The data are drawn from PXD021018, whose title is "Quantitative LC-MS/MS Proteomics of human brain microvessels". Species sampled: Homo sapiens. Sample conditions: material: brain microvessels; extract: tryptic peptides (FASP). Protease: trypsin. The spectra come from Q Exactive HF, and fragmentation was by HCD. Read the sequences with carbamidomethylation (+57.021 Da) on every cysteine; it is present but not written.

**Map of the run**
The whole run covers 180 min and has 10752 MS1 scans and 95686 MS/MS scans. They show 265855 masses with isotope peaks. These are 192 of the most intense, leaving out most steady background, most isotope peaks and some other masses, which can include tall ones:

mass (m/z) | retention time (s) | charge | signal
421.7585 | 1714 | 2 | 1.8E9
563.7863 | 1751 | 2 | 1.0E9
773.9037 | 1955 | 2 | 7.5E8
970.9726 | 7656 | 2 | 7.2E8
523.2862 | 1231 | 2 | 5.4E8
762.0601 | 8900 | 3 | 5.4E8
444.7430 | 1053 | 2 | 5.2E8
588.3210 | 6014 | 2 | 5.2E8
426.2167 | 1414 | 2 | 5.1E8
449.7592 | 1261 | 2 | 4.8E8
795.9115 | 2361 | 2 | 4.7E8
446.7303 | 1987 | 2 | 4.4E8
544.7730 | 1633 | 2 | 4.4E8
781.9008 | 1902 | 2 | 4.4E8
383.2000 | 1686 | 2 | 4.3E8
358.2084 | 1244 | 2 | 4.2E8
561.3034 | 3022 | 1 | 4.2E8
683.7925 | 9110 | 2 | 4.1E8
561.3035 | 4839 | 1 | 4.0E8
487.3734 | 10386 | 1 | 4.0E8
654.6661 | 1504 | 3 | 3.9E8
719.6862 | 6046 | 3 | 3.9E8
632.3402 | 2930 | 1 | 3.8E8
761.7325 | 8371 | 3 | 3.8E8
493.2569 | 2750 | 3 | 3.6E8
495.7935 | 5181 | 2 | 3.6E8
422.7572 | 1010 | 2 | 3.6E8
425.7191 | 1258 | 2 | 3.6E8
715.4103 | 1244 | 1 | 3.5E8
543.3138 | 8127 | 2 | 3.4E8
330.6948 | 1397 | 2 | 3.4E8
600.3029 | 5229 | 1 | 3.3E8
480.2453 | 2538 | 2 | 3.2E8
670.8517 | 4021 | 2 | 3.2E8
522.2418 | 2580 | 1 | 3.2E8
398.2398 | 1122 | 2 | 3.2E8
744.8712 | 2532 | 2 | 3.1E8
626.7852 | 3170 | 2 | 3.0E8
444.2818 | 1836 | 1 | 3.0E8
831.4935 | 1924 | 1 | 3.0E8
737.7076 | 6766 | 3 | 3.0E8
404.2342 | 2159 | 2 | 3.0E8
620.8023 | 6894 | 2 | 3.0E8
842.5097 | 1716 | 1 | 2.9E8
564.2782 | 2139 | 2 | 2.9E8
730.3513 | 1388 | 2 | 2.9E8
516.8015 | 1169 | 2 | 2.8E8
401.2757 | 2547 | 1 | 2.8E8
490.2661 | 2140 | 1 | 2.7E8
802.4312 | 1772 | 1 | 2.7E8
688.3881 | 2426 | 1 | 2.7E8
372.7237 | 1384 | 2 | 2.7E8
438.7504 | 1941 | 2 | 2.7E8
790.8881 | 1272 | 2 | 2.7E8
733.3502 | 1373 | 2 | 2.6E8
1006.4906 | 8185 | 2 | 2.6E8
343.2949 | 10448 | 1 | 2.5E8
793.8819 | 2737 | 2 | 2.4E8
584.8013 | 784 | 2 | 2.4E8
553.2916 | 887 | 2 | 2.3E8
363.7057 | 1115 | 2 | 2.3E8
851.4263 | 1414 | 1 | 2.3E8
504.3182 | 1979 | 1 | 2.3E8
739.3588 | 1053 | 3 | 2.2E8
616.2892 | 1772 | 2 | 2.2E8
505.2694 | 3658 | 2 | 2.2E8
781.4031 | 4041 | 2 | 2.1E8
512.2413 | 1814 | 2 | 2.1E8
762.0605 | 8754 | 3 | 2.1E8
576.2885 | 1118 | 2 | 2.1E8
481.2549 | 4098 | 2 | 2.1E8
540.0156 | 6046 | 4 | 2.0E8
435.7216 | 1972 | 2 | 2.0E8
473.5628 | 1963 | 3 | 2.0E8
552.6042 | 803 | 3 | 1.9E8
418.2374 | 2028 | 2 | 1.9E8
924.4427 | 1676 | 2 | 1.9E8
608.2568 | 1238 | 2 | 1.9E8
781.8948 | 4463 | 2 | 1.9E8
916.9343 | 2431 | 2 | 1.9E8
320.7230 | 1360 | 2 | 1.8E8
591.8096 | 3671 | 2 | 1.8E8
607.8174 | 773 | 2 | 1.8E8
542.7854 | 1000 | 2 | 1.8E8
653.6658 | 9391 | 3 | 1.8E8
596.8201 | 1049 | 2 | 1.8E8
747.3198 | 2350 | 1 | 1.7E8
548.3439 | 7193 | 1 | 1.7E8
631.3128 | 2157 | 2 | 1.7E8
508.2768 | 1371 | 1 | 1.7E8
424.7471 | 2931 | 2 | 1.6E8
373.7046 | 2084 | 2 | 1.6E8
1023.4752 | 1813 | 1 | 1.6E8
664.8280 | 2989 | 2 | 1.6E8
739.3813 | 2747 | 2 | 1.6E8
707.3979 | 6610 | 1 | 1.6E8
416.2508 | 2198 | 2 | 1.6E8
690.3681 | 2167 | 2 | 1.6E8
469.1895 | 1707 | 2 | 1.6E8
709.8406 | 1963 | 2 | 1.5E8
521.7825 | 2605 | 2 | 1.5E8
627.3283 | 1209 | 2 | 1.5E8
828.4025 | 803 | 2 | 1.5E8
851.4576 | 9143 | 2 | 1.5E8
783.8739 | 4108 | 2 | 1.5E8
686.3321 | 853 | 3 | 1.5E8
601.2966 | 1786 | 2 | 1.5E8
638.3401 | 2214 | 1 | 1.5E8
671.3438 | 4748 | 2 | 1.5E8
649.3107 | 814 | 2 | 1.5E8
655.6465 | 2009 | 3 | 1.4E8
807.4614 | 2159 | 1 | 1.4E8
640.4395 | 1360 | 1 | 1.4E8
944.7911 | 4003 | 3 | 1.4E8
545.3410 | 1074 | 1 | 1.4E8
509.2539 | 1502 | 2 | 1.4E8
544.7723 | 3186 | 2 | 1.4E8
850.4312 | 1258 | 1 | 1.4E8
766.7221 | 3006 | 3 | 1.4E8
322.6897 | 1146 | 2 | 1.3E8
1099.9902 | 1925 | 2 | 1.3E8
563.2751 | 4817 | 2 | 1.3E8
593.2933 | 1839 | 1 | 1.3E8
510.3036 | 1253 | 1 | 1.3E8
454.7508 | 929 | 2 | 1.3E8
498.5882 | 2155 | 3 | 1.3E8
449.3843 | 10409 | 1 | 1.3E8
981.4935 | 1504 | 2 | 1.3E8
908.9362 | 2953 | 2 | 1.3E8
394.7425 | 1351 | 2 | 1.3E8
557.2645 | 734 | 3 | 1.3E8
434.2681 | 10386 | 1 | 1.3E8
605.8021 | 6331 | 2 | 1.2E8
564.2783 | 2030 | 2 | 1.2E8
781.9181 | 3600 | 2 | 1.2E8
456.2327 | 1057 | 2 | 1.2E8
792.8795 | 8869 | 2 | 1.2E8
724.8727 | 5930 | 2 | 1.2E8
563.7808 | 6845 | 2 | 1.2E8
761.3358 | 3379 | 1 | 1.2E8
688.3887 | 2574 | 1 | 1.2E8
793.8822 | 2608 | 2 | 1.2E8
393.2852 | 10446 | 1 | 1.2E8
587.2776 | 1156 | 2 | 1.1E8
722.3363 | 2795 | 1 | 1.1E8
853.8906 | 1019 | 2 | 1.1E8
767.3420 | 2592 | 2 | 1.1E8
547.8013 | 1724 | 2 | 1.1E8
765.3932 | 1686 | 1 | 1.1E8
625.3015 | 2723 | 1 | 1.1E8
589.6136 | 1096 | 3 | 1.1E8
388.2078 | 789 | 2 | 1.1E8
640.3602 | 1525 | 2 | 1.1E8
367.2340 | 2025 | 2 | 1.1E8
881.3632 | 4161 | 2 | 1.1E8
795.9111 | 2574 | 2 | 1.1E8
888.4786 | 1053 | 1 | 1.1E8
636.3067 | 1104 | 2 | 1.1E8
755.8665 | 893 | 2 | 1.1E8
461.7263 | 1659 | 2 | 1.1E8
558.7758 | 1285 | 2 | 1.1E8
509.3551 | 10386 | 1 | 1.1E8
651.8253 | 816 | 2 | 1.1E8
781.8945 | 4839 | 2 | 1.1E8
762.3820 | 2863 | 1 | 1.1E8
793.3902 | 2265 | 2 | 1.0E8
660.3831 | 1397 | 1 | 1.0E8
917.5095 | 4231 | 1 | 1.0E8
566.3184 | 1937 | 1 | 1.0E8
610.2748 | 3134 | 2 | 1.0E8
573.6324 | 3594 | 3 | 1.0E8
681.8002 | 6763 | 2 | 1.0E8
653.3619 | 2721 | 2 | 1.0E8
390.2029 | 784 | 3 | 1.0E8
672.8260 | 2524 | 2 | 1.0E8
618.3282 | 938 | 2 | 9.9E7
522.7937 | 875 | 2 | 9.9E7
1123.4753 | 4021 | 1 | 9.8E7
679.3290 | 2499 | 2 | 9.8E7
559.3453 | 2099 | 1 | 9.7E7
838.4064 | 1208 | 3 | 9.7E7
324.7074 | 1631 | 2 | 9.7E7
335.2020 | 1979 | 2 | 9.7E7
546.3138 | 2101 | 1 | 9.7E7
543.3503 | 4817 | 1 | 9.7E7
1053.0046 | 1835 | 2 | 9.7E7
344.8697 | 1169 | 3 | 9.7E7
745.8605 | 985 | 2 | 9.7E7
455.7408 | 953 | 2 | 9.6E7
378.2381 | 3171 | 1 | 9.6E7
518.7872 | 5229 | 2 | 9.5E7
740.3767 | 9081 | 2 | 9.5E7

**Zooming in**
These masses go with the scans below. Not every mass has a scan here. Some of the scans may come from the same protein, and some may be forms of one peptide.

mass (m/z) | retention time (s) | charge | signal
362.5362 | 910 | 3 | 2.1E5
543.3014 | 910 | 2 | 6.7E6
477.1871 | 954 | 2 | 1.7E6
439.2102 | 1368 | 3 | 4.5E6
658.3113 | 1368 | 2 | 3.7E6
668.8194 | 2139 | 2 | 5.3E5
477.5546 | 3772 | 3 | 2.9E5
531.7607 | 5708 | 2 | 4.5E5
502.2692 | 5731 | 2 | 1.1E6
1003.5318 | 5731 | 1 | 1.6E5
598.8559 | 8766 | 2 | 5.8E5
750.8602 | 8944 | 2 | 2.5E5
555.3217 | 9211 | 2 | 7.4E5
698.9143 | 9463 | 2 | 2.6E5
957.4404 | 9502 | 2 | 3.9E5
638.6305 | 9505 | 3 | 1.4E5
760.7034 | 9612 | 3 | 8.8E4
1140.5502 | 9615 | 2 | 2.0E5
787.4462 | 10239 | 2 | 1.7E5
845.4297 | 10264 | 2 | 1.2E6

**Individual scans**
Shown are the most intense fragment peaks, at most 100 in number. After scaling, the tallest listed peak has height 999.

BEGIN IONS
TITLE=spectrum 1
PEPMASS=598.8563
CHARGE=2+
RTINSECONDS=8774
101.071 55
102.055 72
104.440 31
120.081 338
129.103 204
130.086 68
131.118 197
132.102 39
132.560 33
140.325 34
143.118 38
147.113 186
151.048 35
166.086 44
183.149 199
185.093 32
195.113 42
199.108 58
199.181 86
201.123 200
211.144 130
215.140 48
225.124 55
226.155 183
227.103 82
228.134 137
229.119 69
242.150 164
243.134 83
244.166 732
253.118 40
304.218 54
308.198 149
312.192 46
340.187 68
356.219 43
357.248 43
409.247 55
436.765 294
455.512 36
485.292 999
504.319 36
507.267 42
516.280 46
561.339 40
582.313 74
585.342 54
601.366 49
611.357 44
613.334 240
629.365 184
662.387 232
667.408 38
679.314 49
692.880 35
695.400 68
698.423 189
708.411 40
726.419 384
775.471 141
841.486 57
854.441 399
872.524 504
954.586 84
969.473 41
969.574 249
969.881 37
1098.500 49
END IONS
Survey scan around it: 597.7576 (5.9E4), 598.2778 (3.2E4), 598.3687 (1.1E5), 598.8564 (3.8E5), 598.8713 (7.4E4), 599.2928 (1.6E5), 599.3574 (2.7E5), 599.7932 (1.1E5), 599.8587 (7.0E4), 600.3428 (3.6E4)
Assignments: 120.081 is imm. F | 129.103 is y1-H2O+ | 130.086 is y1-NH3+ | 147.113 is y1+ | 183.149 is internal LP-CO | 195.113 is internal PP | 211.144 is internal LP | 215.140 is internal LT | 226.155 is y2-H2O+ | 228.134 is b3+ | 244.166 is y2+ | 308.198 is internal LPP | 312.192 is internal PLT | 357.248 is y3+ | 409.247 is internal PPLT | 436.765 is y8++ | 485.292 is y9++ | 504.319 is y4+ | 516.280 is internal PLTGF | 561.339 is y5+ | 613.334 is internal PPLTGF | 629.365 is internal PLTGFL | 662.387 is y6+ | 775.471 is y7+ | 872.524 is y8+ | 969.574 is y9+
Top candidate: GGLPPLTGFLPK - 0.99
Source protein: NADH-ubiquinone oxidoreductase chain 2 (MT-ND2, P03891)

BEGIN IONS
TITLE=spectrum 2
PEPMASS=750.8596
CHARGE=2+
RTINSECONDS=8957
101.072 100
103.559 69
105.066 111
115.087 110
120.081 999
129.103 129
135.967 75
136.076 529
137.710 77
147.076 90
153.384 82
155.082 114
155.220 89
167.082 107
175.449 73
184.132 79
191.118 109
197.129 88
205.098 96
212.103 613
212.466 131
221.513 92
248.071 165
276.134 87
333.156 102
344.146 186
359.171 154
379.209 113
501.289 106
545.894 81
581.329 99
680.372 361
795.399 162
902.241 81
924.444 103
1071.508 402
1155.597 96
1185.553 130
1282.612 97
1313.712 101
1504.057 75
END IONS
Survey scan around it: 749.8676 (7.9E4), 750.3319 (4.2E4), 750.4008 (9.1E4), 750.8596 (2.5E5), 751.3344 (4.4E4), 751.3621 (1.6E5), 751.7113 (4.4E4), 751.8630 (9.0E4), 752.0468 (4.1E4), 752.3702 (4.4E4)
Assignments: 120.081 is imm. F | 191.118 is a2+ | 359.171 is internal FPN | 379.209 is y3+ | 680.372 is y6+ | 795.399 is y7+ | 924.444 is y8+ | 1071.508 is y9+ | 1185.553 is y10+ | 1282.612 is y11+
Top candidate: AFPNFEDSTLFGR - 0.99
Source protein: SURP and G-patch domain-containing protein 2 (SUGP2, Q8IX01)

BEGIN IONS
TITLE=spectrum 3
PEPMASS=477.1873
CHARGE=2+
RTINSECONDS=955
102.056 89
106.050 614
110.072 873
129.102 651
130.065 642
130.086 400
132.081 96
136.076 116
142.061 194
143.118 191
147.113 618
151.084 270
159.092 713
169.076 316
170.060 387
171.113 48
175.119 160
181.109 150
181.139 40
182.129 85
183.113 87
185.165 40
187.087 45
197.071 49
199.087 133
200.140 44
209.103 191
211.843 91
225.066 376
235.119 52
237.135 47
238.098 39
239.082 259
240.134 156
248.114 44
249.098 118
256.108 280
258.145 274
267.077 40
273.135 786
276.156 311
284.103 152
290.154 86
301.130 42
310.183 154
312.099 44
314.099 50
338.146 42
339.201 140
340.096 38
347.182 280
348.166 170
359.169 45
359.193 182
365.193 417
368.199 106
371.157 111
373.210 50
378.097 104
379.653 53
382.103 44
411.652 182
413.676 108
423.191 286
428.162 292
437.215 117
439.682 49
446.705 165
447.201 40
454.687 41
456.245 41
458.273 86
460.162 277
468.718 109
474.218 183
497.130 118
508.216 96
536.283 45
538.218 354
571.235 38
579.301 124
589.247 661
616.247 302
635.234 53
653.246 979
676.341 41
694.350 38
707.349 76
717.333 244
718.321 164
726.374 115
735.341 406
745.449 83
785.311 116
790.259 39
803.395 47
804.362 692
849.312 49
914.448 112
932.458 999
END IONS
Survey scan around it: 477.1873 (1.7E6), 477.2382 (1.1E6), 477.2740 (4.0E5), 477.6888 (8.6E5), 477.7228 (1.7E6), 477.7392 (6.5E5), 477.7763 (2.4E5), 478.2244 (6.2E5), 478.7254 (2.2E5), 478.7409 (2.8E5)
Assignments: 102.056 is imm. E | 129.102 is y1-H2O+ | 130.086 is y1-NH3+ | 147.113 is y1+ | 159.092 is imm. W | 258.145 is y2-H2O+ | 273.135 is a2+ | 276.156 is y2+ | 284.103 is b2-NH3+ | 301.130 is b2+ | 359.193 is y3-CH4SO+ | 378.097 is internal DDM(+15.99) | 411.652 is y6-NH3++ | 423.191 is y3+ | 474.218 is y4-CH4SO+ | 538.218 is y4+ | 589.247 is y5-CH4SO+ | 635.234 is y5-H2O+ | 653.246 is y5+
Top candidate: NWDDM(+15.99)EK - 0.99
Source protein: Actin, cytoplasmic 2 (ACTG1, P63261) (or a close relative)

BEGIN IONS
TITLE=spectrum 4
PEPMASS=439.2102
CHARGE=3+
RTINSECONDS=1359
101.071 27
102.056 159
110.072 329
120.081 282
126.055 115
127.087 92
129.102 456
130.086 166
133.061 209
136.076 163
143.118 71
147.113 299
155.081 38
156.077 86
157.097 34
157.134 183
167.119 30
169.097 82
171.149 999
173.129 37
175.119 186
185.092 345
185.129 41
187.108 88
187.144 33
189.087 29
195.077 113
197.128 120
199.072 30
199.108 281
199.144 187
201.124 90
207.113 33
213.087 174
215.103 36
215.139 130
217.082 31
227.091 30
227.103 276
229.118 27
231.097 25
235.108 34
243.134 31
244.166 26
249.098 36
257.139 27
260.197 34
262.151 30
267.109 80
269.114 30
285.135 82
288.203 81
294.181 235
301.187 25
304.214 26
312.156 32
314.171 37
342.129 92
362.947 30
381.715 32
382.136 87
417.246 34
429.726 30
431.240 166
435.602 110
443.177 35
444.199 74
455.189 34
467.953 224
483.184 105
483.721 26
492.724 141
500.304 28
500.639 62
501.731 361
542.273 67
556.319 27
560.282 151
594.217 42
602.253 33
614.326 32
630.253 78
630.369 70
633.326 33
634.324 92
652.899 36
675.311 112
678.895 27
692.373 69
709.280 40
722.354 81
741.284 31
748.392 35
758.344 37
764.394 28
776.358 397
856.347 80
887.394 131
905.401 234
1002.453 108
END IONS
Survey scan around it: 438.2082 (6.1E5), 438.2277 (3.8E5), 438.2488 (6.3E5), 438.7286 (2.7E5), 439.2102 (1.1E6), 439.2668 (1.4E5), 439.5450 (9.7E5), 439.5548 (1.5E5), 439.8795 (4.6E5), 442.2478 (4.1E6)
Assignments: 102.056 is imm. E | 110.072 is imm. H | 120.081 is imm. F | 129.102 is y1-H2O+ | 130.086 is y1-NH3+ | 147.113 is y1+ | 171.149 is a2+ | 185.092 is internal DP-CO | 187.108 is internal VD-CO | 189.087 is internal TD-CO | 199.072 is internal TD-H2O | 199.108 is internal PE-CO | 199.144 is b2+ | 213.087 is internal DP | 215.103 is internal VD | 217.082 is internal TD | 227.103 is internal PE | 231.097 is internal ET | 249.098 is internal EH-H2O | 257.139 is internal HF-CO | 267.109 is internal EH | 285.135 is internal HF | 294.181 is y2+ | 312.156 is internal VDP | 314.171 is b3+ | 342.129 is internal DPE | 382.136 is internal DEH | 431.240 is y3+ | 443.177 is internal DPET | 444.199 is y7-H2O++ | 483.184 is internal TDEH | 492.724 is y8-H2O++ | 501.731 is y8++ | 542.273 is y4-H2O+ | 560.282 is y4+ | 675.311 is y5+ | 709.280 is internal PETDEH | 758.344 is y6-H2O+ | 776.358 is y6+ | 887.394 is y7-H2O+ | 905.401 is y7+ | 1002.453 is y8+
Top candidate: VVDPETDEHFK - 0.99
Source protein: Na(+)/H(+) exchange regulatory cofactor NHE-RF2 (NHERF2, Q15599)

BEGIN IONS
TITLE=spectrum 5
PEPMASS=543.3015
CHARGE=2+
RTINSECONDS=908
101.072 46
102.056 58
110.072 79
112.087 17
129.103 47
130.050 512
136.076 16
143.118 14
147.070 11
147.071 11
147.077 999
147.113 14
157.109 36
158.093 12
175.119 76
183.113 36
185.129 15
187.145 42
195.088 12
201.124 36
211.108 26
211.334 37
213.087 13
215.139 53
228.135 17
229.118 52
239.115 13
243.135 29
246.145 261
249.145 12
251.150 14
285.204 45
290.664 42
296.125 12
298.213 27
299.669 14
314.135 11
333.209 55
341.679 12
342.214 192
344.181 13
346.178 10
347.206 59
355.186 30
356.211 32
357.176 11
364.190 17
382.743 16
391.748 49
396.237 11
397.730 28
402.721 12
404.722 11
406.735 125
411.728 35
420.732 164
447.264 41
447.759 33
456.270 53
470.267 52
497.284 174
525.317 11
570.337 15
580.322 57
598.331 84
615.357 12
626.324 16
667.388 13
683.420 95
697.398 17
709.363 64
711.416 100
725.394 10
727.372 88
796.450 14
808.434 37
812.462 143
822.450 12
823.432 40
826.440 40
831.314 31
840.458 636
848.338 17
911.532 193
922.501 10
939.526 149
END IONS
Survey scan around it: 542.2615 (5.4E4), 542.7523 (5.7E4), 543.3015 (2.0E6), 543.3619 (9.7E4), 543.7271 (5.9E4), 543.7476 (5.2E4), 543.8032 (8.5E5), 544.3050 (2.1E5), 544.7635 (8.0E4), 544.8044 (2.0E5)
Assignments: 101.072 is imm. Q | 102.056 is imm. E | 112.087 is imm. R-NH3 | 130.050 is y1-NH3+ | 147.077 is y1+ | 187.145 is internal TI-CO | 213.087 is internal PD | 215.139 is internal TI | 228.135 is y2-H2O+ | 229.118 is y2-NH3+ | 243.135 is internal IE | 246.145 is y2+ | 249.145 is b4++ | 285.204 is b2+ | 290.664 is b5-H2O++ | 296.125 is internal PDT-H2O | 299.669 is b5++ | 314.135 is internal PDT | 344.181 is internal TIE | 347.206 is b6-H2O++ | 356.211 is b6++ | 357.176 is y3-H2O+ | 411.728 is b7-H2O++ | 420.732 is b7++ | 470.267 is b8++ | 497.284 is b4+ | 570.337 is a5+ | 580.322 is b5-H2O+ | 598.331 is b5+ | 683.420 is a6+ | 711.416 is b6+ | 812.462 is a7+ | 822.450 is b7-H2O+ | 823.432 is b7-NH3+ | 840.458 is b7+ | 911.532 is a8+ | 922.501 is b8-NH3+ | 939.526 is b8+
Top candidate: RKPDTIEVQ - 0.99
Source protein: Moesin (MSN, P26038) (or a close relative)

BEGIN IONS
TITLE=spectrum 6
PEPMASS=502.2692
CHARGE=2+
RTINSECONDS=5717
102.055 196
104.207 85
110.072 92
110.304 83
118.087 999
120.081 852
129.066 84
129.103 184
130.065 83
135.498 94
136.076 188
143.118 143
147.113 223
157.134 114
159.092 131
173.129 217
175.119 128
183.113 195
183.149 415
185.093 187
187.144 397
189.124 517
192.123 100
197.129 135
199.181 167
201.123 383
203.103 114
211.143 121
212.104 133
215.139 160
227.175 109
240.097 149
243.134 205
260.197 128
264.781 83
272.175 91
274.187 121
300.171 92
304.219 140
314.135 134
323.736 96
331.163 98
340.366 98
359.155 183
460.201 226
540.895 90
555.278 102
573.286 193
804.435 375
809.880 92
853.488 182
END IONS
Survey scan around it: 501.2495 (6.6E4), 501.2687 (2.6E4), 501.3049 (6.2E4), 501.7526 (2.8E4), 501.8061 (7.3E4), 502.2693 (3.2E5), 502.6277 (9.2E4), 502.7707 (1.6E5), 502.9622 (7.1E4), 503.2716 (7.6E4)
Assignments: 102.055 is imm. E | 118.087 is y1+ | 185.093 is b2-H2O+ | 189.124 is y2+ | 203.103 is b2+ | 314.135 is b3-H2O+ | 359.155 is internal TEQ | 460.201 is b4+ | 555.278 is b5-H2O+ | 573.286 is b5+
Top candidate: TTEQLIEAV - 0.99
Source protein: Calcium/calmodulin-dependent protein kinase type II subunit beta (CAMK2B, Q13554)

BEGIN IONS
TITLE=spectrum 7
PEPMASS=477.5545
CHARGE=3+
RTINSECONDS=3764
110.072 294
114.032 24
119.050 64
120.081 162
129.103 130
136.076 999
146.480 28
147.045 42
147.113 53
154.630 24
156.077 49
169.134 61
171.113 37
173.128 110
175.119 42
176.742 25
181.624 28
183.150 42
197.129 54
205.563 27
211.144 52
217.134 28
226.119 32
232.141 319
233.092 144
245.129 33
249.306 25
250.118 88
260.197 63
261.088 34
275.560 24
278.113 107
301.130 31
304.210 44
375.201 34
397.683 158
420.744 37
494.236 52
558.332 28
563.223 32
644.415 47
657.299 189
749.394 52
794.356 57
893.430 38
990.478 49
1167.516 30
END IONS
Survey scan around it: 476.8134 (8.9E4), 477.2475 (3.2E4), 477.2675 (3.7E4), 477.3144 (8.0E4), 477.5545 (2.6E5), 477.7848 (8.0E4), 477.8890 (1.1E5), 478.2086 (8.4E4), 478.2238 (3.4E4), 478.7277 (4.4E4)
Assignments: 110.072 is imm. H | 120.081 is imm. F | 136.076 is imm. Y | 169.134 is internal PV-CO | 175.119 is y1+ | 197.129 is internal PV | 232.141 is y2+ | 250.118 is a2+ | 261.088 is b2-NH3+ | 278.113 is b2+ | 301.130 is internal HY | 397.683 is y6++ | 494.236 is y4+ | 563.223 is internal HYFD | 657.299 is y5+ | 794.356 is y6+ | 893.430 is y7+ | 990.478 is y8+
Top candidate: YNYPVHYFDGR - 0.99
Source protein: Cell cycle control protein 50A (TMEM30A, Q9NV96)

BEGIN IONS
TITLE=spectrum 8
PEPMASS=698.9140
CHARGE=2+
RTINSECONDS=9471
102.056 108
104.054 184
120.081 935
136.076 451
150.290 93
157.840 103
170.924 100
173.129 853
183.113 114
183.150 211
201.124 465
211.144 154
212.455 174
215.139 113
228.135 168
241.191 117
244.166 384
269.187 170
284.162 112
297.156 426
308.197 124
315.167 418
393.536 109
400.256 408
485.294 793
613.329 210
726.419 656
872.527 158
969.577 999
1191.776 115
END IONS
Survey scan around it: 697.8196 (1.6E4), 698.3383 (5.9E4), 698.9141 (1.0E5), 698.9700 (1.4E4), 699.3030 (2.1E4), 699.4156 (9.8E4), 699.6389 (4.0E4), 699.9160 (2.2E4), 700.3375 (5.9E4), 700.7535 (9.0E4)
Against scan 1, this peptide measures about 200.12 Da heavier. The peaks in common include that scan's y2+, y8+, y9+ and y9++.
Assignments: 120.081 is imm. F | 173.129 is a2+ | 183.113 is b2-H2O+ | 183.150 is internal LP-CO | 201.124 is b2+ | 211.144 is internal LP | 215.139 is internal LT | 228.135 is internal LGG | 244.166 is y2+ | 297.156 is b4-H2O+ | 308.197 is internal LPP | 315.167 is b4+ | 485.294 is y9++ | 872.527 is y8+ | 969.577 is y9+
Top candidate: SLGGLPPLTGFLPK - 0.90
Source protein: NADH-ubiquinone oxidoreductase chain 2 (MT-ND2, P03891)

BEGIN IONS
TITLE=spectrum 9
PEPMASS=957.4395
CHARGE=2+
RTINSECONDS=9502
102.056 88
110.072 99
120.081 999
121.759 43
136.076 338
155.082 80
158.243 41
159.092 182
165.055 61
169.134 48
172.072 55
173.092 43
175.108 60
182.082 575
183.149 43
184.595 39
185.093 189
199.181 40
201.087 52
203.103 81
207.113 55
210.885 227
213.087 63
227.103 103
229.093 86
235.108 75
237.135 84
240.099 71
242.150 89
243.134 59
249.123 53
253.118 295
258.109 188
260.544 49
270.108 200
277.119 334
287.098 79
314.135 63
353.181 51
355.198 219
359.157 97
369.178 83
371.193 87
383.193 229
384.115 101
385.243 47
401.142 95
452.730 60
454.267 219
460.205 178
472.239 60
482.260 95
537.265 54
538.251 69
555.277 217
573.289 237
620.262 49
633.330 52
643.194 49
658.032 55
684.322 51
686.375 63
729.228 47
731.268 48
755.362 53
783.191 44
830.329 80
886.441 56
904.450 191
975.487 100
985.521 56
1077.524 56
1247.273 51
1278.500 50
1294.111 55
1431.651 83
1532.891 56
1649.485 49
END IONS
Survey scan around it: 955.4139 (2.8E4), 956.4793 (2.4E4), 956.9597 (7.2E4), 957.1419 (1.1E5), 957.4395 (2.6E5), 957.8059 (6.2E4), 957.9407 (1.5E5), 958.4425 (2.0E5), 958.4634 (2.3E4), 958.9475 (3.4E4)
Against scan 6, the neutral mass is about 910.34 Da heavier. The peaks in common include scan 6's b2+, b4+ and b5+.
Assignments: 102.056 is imm. E | 120.081 is imm. F | 136.076 is imm. Y | 175.108 is a2+ | 182.082 is y1+ | 185.093 is b2-H2O+ | 203.103 is b2+ | 235.108 is y2-H2O+ | 253.118 is y2+ | 287.098 is internal NGD | 314.135 is b3-H2O+ | 353.181 is internal EQL-H2O | 359.157 is internal TEQ | 371.193 is internal EQL | 401.142 is internal NNGD | 460.205 is b4+ | 472.239 is internal TEQL | 555.277 is b5-H2O+ | 573.289 is b5+ | 686.375 is b6+ | 985.521 is b9+
Top candidate: TTEQLIEAVNNGDFEAY - 0.99
Source protein: Calcium/calmodulin-dependent protein kinase type II subunit beta (CAMK2B, Q13554)

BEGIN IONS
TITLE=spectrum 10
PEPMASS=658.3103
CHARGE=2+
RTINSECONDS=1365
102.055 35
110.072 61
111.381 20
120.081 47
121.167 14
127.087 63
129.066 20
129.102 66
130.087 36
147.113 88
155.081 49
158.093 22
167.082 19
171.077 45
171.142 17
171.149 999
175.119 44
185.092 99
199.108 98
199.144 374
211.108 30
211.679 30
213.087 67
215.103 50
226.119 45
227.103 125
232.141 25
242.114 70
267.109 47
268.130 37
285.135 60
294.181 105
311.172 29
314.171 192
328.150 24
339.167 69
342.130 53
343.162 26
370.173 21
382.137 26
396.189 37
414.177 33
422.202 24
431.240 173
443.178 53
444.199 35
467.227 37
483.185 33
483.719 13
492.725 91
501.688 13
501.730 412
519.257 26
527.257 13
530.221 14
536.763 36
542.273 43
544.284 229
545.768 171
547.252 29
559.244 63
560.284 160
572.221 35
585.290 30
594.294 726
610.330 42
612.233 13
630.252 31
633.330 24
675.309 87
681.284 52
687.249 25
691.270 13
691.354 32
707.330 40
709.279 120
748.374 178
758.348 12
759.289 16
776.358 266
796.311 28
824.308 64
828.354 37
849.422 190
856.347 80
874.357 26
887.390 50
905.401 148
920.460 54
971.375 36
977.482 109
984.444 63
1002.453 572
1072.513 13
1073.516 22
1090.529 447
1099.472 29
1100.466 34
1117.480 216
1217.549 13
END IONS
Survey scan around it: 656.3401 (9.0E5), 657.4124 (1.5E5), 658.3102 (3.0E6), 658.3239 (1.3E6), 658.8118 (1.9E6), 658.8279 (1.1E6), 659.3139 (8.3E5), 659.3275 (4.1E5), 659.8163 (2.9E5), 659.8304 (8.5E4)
Same neutral mass as scan 4, at another charge and at about the same time. The peaks in common include that scan's y2+, y3+, y4+, y5+, y6+, y7+, y8+ and y8++.
Assignments: 102.055 is imm. E | 110.072 is imm. H | 120.081 is imm. F | 129.102 is y1-H2O+ | 130.087 is y1-NH3+ | 147.113 is y1+ | 171.149 is a2+ | 185.092 is internal DP-CO | 199.108 is internal PE-CO | 199.144 is b2+ | 213.087 is internal DP | 215.103 is internal VD | 227.103 is internal PE | 267.109 is internal EH | 285.135 is internal HF | 294.181 is y2+ | 314.171 is b3+ | 328.150 is internal PET | 342.130 is internal DPE | 382.137 is internal DEH | 414.177 is internal EHF | 431.240 is y3+ | 443.178 is internal DPET | 444.199 is y7-H2O++ | 483.185 is internal TDEH | 492.725 is y8-H2O++ | 501.730 is y8++ | 542.273 is y4-H2O+ | 559.244 is y9++ | 560.284 is y4+ | 572.221 is internal PETDE | 675.309 is y5+ | 709.279 is internal PETDEH | 758.348 is y6-H2O+ | 776.358 is y6+ | 887.390 is y7-H2O+ | 905.401 is y7+ | 984.444 is y8-H2O+ | 1002.453 is y8+ | 1099.472 is y9-H2O+ | 1100.466 is y9-H2O+ isotope | 1117.480 is y9+
Top candidate: VVDPETDEHFK - 0.99
Source protein: Na(+)/H(+) exchange regulatory cofactor NHE-RF2 (NHERF2, Q15599)

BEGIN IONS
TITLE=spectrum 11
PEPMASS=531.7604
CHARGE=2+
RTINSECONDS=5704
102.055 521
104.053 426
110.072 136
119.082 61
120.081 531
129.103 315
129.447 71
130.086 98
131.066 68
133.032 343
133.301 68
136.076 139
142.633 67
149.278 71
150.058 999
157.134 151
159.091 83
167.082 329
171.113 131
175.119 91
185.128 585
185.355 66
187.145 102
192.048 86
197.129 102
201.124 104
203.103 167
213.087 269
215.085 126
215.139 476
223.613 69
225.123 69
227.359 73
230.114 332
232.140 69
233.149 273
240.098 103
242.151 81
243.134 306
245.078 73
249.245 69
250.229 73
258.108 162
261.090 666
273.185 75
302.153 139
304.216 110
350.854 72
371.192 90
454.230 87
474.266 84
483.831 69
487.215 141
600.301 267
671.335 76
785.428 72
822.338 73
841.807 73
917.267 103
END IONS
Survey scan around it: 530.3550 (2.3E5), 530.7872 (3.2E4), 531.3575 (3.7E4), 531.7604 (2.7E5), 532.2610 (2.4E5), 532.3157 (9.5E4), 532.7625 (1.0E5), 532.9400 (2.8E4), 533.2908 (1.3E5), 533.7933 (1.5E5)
Assignments: 102.055 is imm. E | 104.053 is imm. M | 150.058 is y1+ | 213.087 is b2-NH3+ | 230.114 is b2+ | 261.090 is y2-H2O+ | 371.192 is internal EQL | 487.215 is b4+ | 600.301 is b5+ | 671.335 is b6+
Top candidate: TQEQLALEM - 0.99
Source protein: Moesin (MSN, P26038)

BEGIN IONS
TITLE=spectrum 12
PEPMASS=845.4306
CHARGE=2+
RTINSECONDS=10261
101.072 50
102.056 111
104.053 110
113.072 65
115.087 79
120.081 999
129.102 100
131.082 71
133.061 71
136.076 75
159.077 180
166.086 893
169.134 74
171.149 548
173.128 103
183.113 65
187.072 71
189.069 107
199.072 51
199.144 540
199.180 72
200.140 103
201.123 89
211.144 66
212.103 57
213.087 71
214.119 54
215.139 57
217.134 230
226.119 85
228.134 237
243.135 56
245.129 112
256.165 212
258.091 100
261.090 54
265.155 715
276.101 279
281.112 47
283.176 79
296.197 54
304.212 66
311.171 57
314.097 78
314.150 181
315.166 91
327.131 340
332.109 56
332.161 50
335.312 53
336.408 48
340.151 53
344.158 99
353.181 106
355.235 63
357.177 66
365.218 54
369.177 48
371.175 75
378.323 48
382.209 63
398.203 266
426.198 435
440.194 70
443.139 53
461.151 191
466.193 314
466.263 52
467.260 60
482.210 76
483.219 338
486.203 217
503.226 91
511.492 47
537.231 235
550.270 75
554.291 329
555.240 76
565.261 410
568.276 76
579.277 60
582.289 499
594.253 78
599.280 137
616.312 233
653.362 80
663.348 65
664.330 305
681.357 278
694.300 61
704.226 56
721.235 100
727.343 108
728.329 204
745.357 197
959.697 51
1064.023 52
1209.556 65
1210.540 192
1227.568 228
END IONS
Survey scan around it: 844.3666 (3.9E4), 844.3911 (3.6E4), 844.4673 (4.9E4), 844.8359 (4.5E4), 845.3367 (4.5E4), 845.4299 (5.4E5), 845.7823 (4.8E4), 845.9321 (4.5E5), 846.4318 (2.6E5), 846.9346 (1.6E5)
Assignments: 102.056 is imm. E | 104.053 is imm. M | 120.081 is imm. F | 166.086 is y1+ | 189.069 is b2+ | 256.165 is internal VGV | 258.091 is b3-H2O+ | 265.155 is y2+ | 276.101 is b3+ | 315.166 is internal SLN | 327.131 is internal PDN | 332.161 is internal MSL | 355.235 is internal VGVV | 357.177 is internal NLE | 371.175 is b4-H2O+ | 426.198 is internal PDNV | 483.219 is internal PDNVG | 486.203 is b5-NH3+ | 503.226 is b5+ | 582.289 is internal PDNVGV | 599.280 is b6-NH3+ | 616.312 is b6+ | 727.343 is b7-H2O+ | 728.329 is b7-NH3+ | 745.357 is b7+ | 1209.556 is b12-H2O+ | 1210.540 is b12-NH3+ | 1227.568 is b12+
Top candidate: GMSLNLEPDNVGVVVF - 0.99
Source protein: ATP synthase F(1) complex subunit alpha, mitochondrial (ATP5F1A, P25705)

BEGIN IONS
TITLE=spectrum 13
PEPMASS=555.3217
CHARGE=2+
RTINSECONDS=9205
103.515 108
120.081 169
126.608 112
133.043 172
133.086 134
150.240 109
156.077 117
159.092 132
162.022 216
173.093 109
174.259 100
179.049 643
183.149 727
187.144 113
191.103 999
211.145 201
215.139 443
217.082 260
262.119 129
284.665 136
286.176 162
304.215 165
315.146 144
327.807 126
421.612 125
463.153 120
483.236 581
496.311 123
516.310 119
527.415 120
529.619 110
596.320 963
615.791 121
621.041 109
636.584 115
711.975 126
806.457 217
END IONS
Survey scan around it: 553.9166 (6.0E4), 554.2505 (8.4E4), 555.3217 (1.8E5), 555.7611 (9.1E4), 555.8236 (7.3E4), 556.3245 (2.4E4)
Assignments: 159.092 is imm. W | 173.093 is y2-H2O+ | 183.149 is a2+ | 187.144 is internal LT-CO | 191.103 is y2+ | 211.145 is b2+ | 215.139 is internal LT | 286.176 is y3-H2O+ | 315.146 is internal WQ | 483.236 is internal PAWQ | 496.311 is y5-H2O+ | 596.320 is b5+ | 806.457 is b7+
Top candidate: LPAWQPILTA - 0.80 / none of these - 0.20
Source protein: Cell cycle control protein 50A (TMEM30A, Q9NV96), if the peptide is right

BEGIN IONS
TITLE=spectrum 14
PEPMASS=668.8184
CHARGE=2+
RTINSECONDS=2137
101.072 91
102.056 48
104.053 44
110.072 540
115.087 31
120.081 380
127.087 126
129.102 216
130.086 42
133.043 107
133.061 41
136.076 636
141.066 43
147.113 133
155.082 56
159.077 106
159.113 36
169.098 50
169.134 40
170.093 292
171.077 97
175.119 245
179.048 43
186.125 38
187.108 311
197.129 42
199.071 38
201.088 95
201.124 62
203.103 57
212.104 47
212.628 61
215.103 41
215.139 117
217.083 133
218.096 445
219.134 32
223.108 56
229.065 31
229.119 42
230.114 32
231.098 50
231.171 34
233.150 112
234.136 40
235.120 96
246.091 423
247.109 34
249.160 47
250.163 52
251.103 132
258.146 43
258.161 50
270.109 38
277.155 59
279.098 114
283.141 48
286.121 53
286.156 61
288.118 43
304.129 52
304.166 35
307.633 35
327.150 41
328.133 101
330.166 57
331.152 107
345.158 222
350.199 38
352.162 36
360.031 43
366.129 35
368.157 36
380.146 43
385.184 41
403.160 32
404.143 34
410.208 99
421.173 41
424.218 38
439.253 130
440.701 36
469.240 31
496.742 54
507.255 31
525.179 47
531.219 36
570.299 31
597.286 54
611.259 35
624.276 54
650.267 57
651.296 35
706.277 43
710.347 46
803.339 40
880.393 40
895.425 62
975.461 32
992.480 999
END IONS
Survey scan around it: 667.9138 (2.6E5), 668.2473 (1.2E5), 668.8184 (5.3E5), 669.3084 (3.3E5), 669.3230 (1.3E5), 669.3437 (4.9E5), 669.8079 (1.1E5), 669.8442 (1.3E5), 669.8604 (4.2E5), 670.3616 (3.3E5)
Assignments: 101.072 is imm. Q | 102.056 is imm. E | 104.053 is imm. M | 136.076 is imm. Y | 175.119 is y1+ | 218.096 is a2+ | 229.065 is b2-NH3+ | 246.091 is b2+ | 283.141 is internal PGQ | 286.156 is y2-H2O+ | 304.166 is y2+ | 327.150 is b3-H2O+ | 328.133 is b3-NH3+ | 345.158 is b3+ | 469.240 is internal PGQSV | 496.742 is y9++ | 710.347 is y6+ | 895.425 is y8+ | 975.461 is y9-NH3+ | 992.480 is y9+
Top candidate: NMVPGQSVYGER - 0.98
Source protein: RNA 2'-O-methyltransferase FBLL1 (FBLL1, A6NHQ2)

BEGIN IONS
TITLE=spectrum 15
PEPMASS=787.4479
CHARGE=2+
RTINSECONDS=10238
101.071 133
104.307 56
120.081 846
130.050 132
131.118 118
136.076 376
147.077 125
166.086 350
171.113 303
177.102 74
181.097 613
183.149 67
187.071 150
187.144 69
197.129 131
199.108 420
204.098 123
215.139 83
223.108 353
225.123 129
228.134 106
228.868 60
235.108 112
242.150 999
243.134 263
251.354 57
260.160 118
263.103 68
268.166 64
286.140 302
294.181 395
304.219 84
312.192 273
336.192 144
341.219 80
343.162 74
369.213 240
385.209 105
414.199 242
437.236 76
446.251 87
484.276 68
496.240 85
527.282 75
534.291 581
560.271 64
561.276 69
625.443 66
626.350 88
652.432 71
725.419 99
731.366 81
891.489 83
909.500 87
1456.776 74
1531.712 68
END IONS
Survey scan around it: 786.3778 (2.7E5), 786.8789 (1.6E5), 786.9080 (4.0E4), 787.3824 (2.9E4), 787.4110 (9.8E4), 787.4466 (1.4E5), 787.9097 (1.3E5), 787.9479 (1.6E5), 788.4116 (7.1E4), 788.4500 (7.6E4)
Assignments: 101.071 is imm. Q | 120.081 is imm. F | 166.086 is y1+ | 223.108 is y2+ | 225.123 is b2-NH3+ | 242.150 is b2+ | 286.140 is internal VGE | 294.181 is internal TIP-H2O | 312.192 is internal TIP | 336.192 is y3+ | 341.219 is b3+ | 369.213 is internal PTIG | 385.209 is internal VGEV | 414.199 is internal QVGE | 437.236 is y4+ | 527.282 is b5+ | 534.291 is y5+ | 626.350 is b6+ | 725.419 is b7+ | 909.500 is b9-H2O+
Top candidate: LQVGEVVTTIPTIGF - 0.99
Source protein: ADP-ribosylation factor-like protein 1 (ARL1, P40616)

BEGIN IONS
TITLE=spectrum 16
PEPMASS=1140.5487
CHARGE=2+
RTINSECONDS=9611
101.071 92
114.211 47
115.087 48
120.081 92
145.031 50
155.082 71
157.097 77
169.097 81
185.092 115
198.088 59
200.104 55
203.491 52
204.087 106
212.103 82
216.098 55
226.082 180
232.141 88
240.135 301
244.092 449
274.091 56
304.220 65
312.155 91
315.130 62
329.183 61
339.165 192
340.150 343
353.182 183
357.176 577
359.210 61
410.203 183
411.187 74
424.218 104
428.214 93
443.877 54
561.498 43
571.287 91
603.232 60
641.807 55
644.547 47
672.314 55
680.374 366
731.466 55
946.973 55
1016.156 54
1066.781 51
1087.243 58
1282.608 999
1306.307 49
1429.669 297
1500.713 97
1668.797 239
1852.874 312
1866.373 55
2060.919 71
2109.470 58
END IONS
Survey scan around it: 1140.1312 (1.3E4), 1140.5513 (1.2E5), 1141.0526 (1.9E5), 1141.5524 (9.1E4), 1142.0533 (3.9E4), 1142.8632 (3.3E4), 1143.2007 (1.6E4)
Assignments: 101.071 is a1+ | 120.081 is imm. F | 157.097 is internal PS-CO | 169.097 is internal AP | 185.092 is internal PS | 212.103 is internal PN | 216.098 is a2+ | 226.082 is b2-H2O+ | 232.141 is y2+ | 240.135 is internal PAA | 244.092 is b2+ | 329.183 is a3+ | 339.165 is b3-H2O+ | 340.150 is b3-NH3+ | 353.182 is internal APSP | 357.176 is b3+ | 410.203 is b4-H2O+ | 411.187 is b4-NH3+ | 424.218 is internal PSPAA | 428.214 is b4+ | 571.287 is internal PSPAAF | 641.807 is y11++ | 680.374 is y6+ | 1282.608 is y11+ | 1429.669 is y12+ | 1500.713 is y13+ | 1668.797 is y15+ | 1852.874 is y17+
Top candidate: QDIAPSPAAFPNFEDSTLFGR - 0.90
Source protein: SURP and G-patch domain-containing protein 2 (SUGP2, Q8IX01)

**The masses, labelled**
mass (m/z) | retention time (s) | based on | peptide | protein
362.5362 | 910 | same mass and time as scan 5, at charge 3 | RKPDTIEVQ | MSN (or a close relative)
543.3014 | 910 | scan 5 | RKPDTIEVQ | MSN (or a close relative)
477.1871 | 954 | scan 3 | NWDDM(+15.99)EK | ACTG1 (or a close relative)
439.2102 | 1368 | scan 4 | VVDPETDEHFK | NHERF2
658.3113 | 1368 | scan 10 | VVDPETDEHFK | NHERF2
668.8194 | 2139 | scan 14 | NMVPGQSVYGER | FBLL1
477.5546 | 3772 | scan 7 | YNYPVHYFDGR | TMEM30A
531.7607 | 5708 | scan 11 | TQEQLALEM | MSN
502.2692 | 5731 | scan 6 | TTEQLIEAV | CAMK2B
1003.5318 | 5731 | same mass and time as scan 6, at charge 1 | TTEQLIEAV | CAMK2B
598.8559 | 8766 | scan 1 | GGLPPLTGFLPK | MT-ND2
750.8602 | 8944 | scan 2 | AFPNFEDSTLFGR | SUGP2
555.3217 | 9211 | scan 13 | LPAWQPILTA (uncertain) | TMEM30A, if the peptide is right
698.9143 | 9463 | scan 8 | SLGGLPPLTGFLPK | MT-ND2
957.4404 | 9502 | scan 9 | TTEQLIEAVNNGDFEAY | CAMK2B
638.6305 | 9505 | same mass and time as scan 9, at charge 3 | TTEQLIEAVNNGDFEAY | CAMK2B
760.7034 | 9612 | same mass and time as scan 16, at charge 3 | QDIAPSPAAFPNFEDSTLFGR | SUGP2
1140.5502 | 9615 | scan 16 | QDIAPSPAAFPNFEDSTLFGR | SUGP2
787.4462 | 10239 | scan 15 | LQVGEVVTTIPTIGF | ARL1
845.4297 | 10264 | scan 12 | GMSLNLEPDNVGVVVF | ATP5F1A

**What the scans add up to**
- Scans 1 and 8: 2 peptides of NADH-ubiquinone oxidoreductase chain 2 (MT-ND2, P03891). These scans cover residues 250-263 of its 347 residues.
- Scans 2 and 16: 2 peptides of SURP and G-patch domain-containing protein 2 (SUGP2, Q8IX01). These scans cover residues 505-525 of its 1082 residues.
- Scans 5 and 11: 2 peptides of Moesin (MSN, P26038). These scans cover residues 295-303 and 413-421 of its 577 residues. 1 of the peptides could also come from a close relative.
- Scans 6 and 9: 2 peptides of Calcium/calmodulin-dependent protein kinase type II subunit beta (CAMK2B, Q13554). These scans cover residues 541-557 of its 666 residues.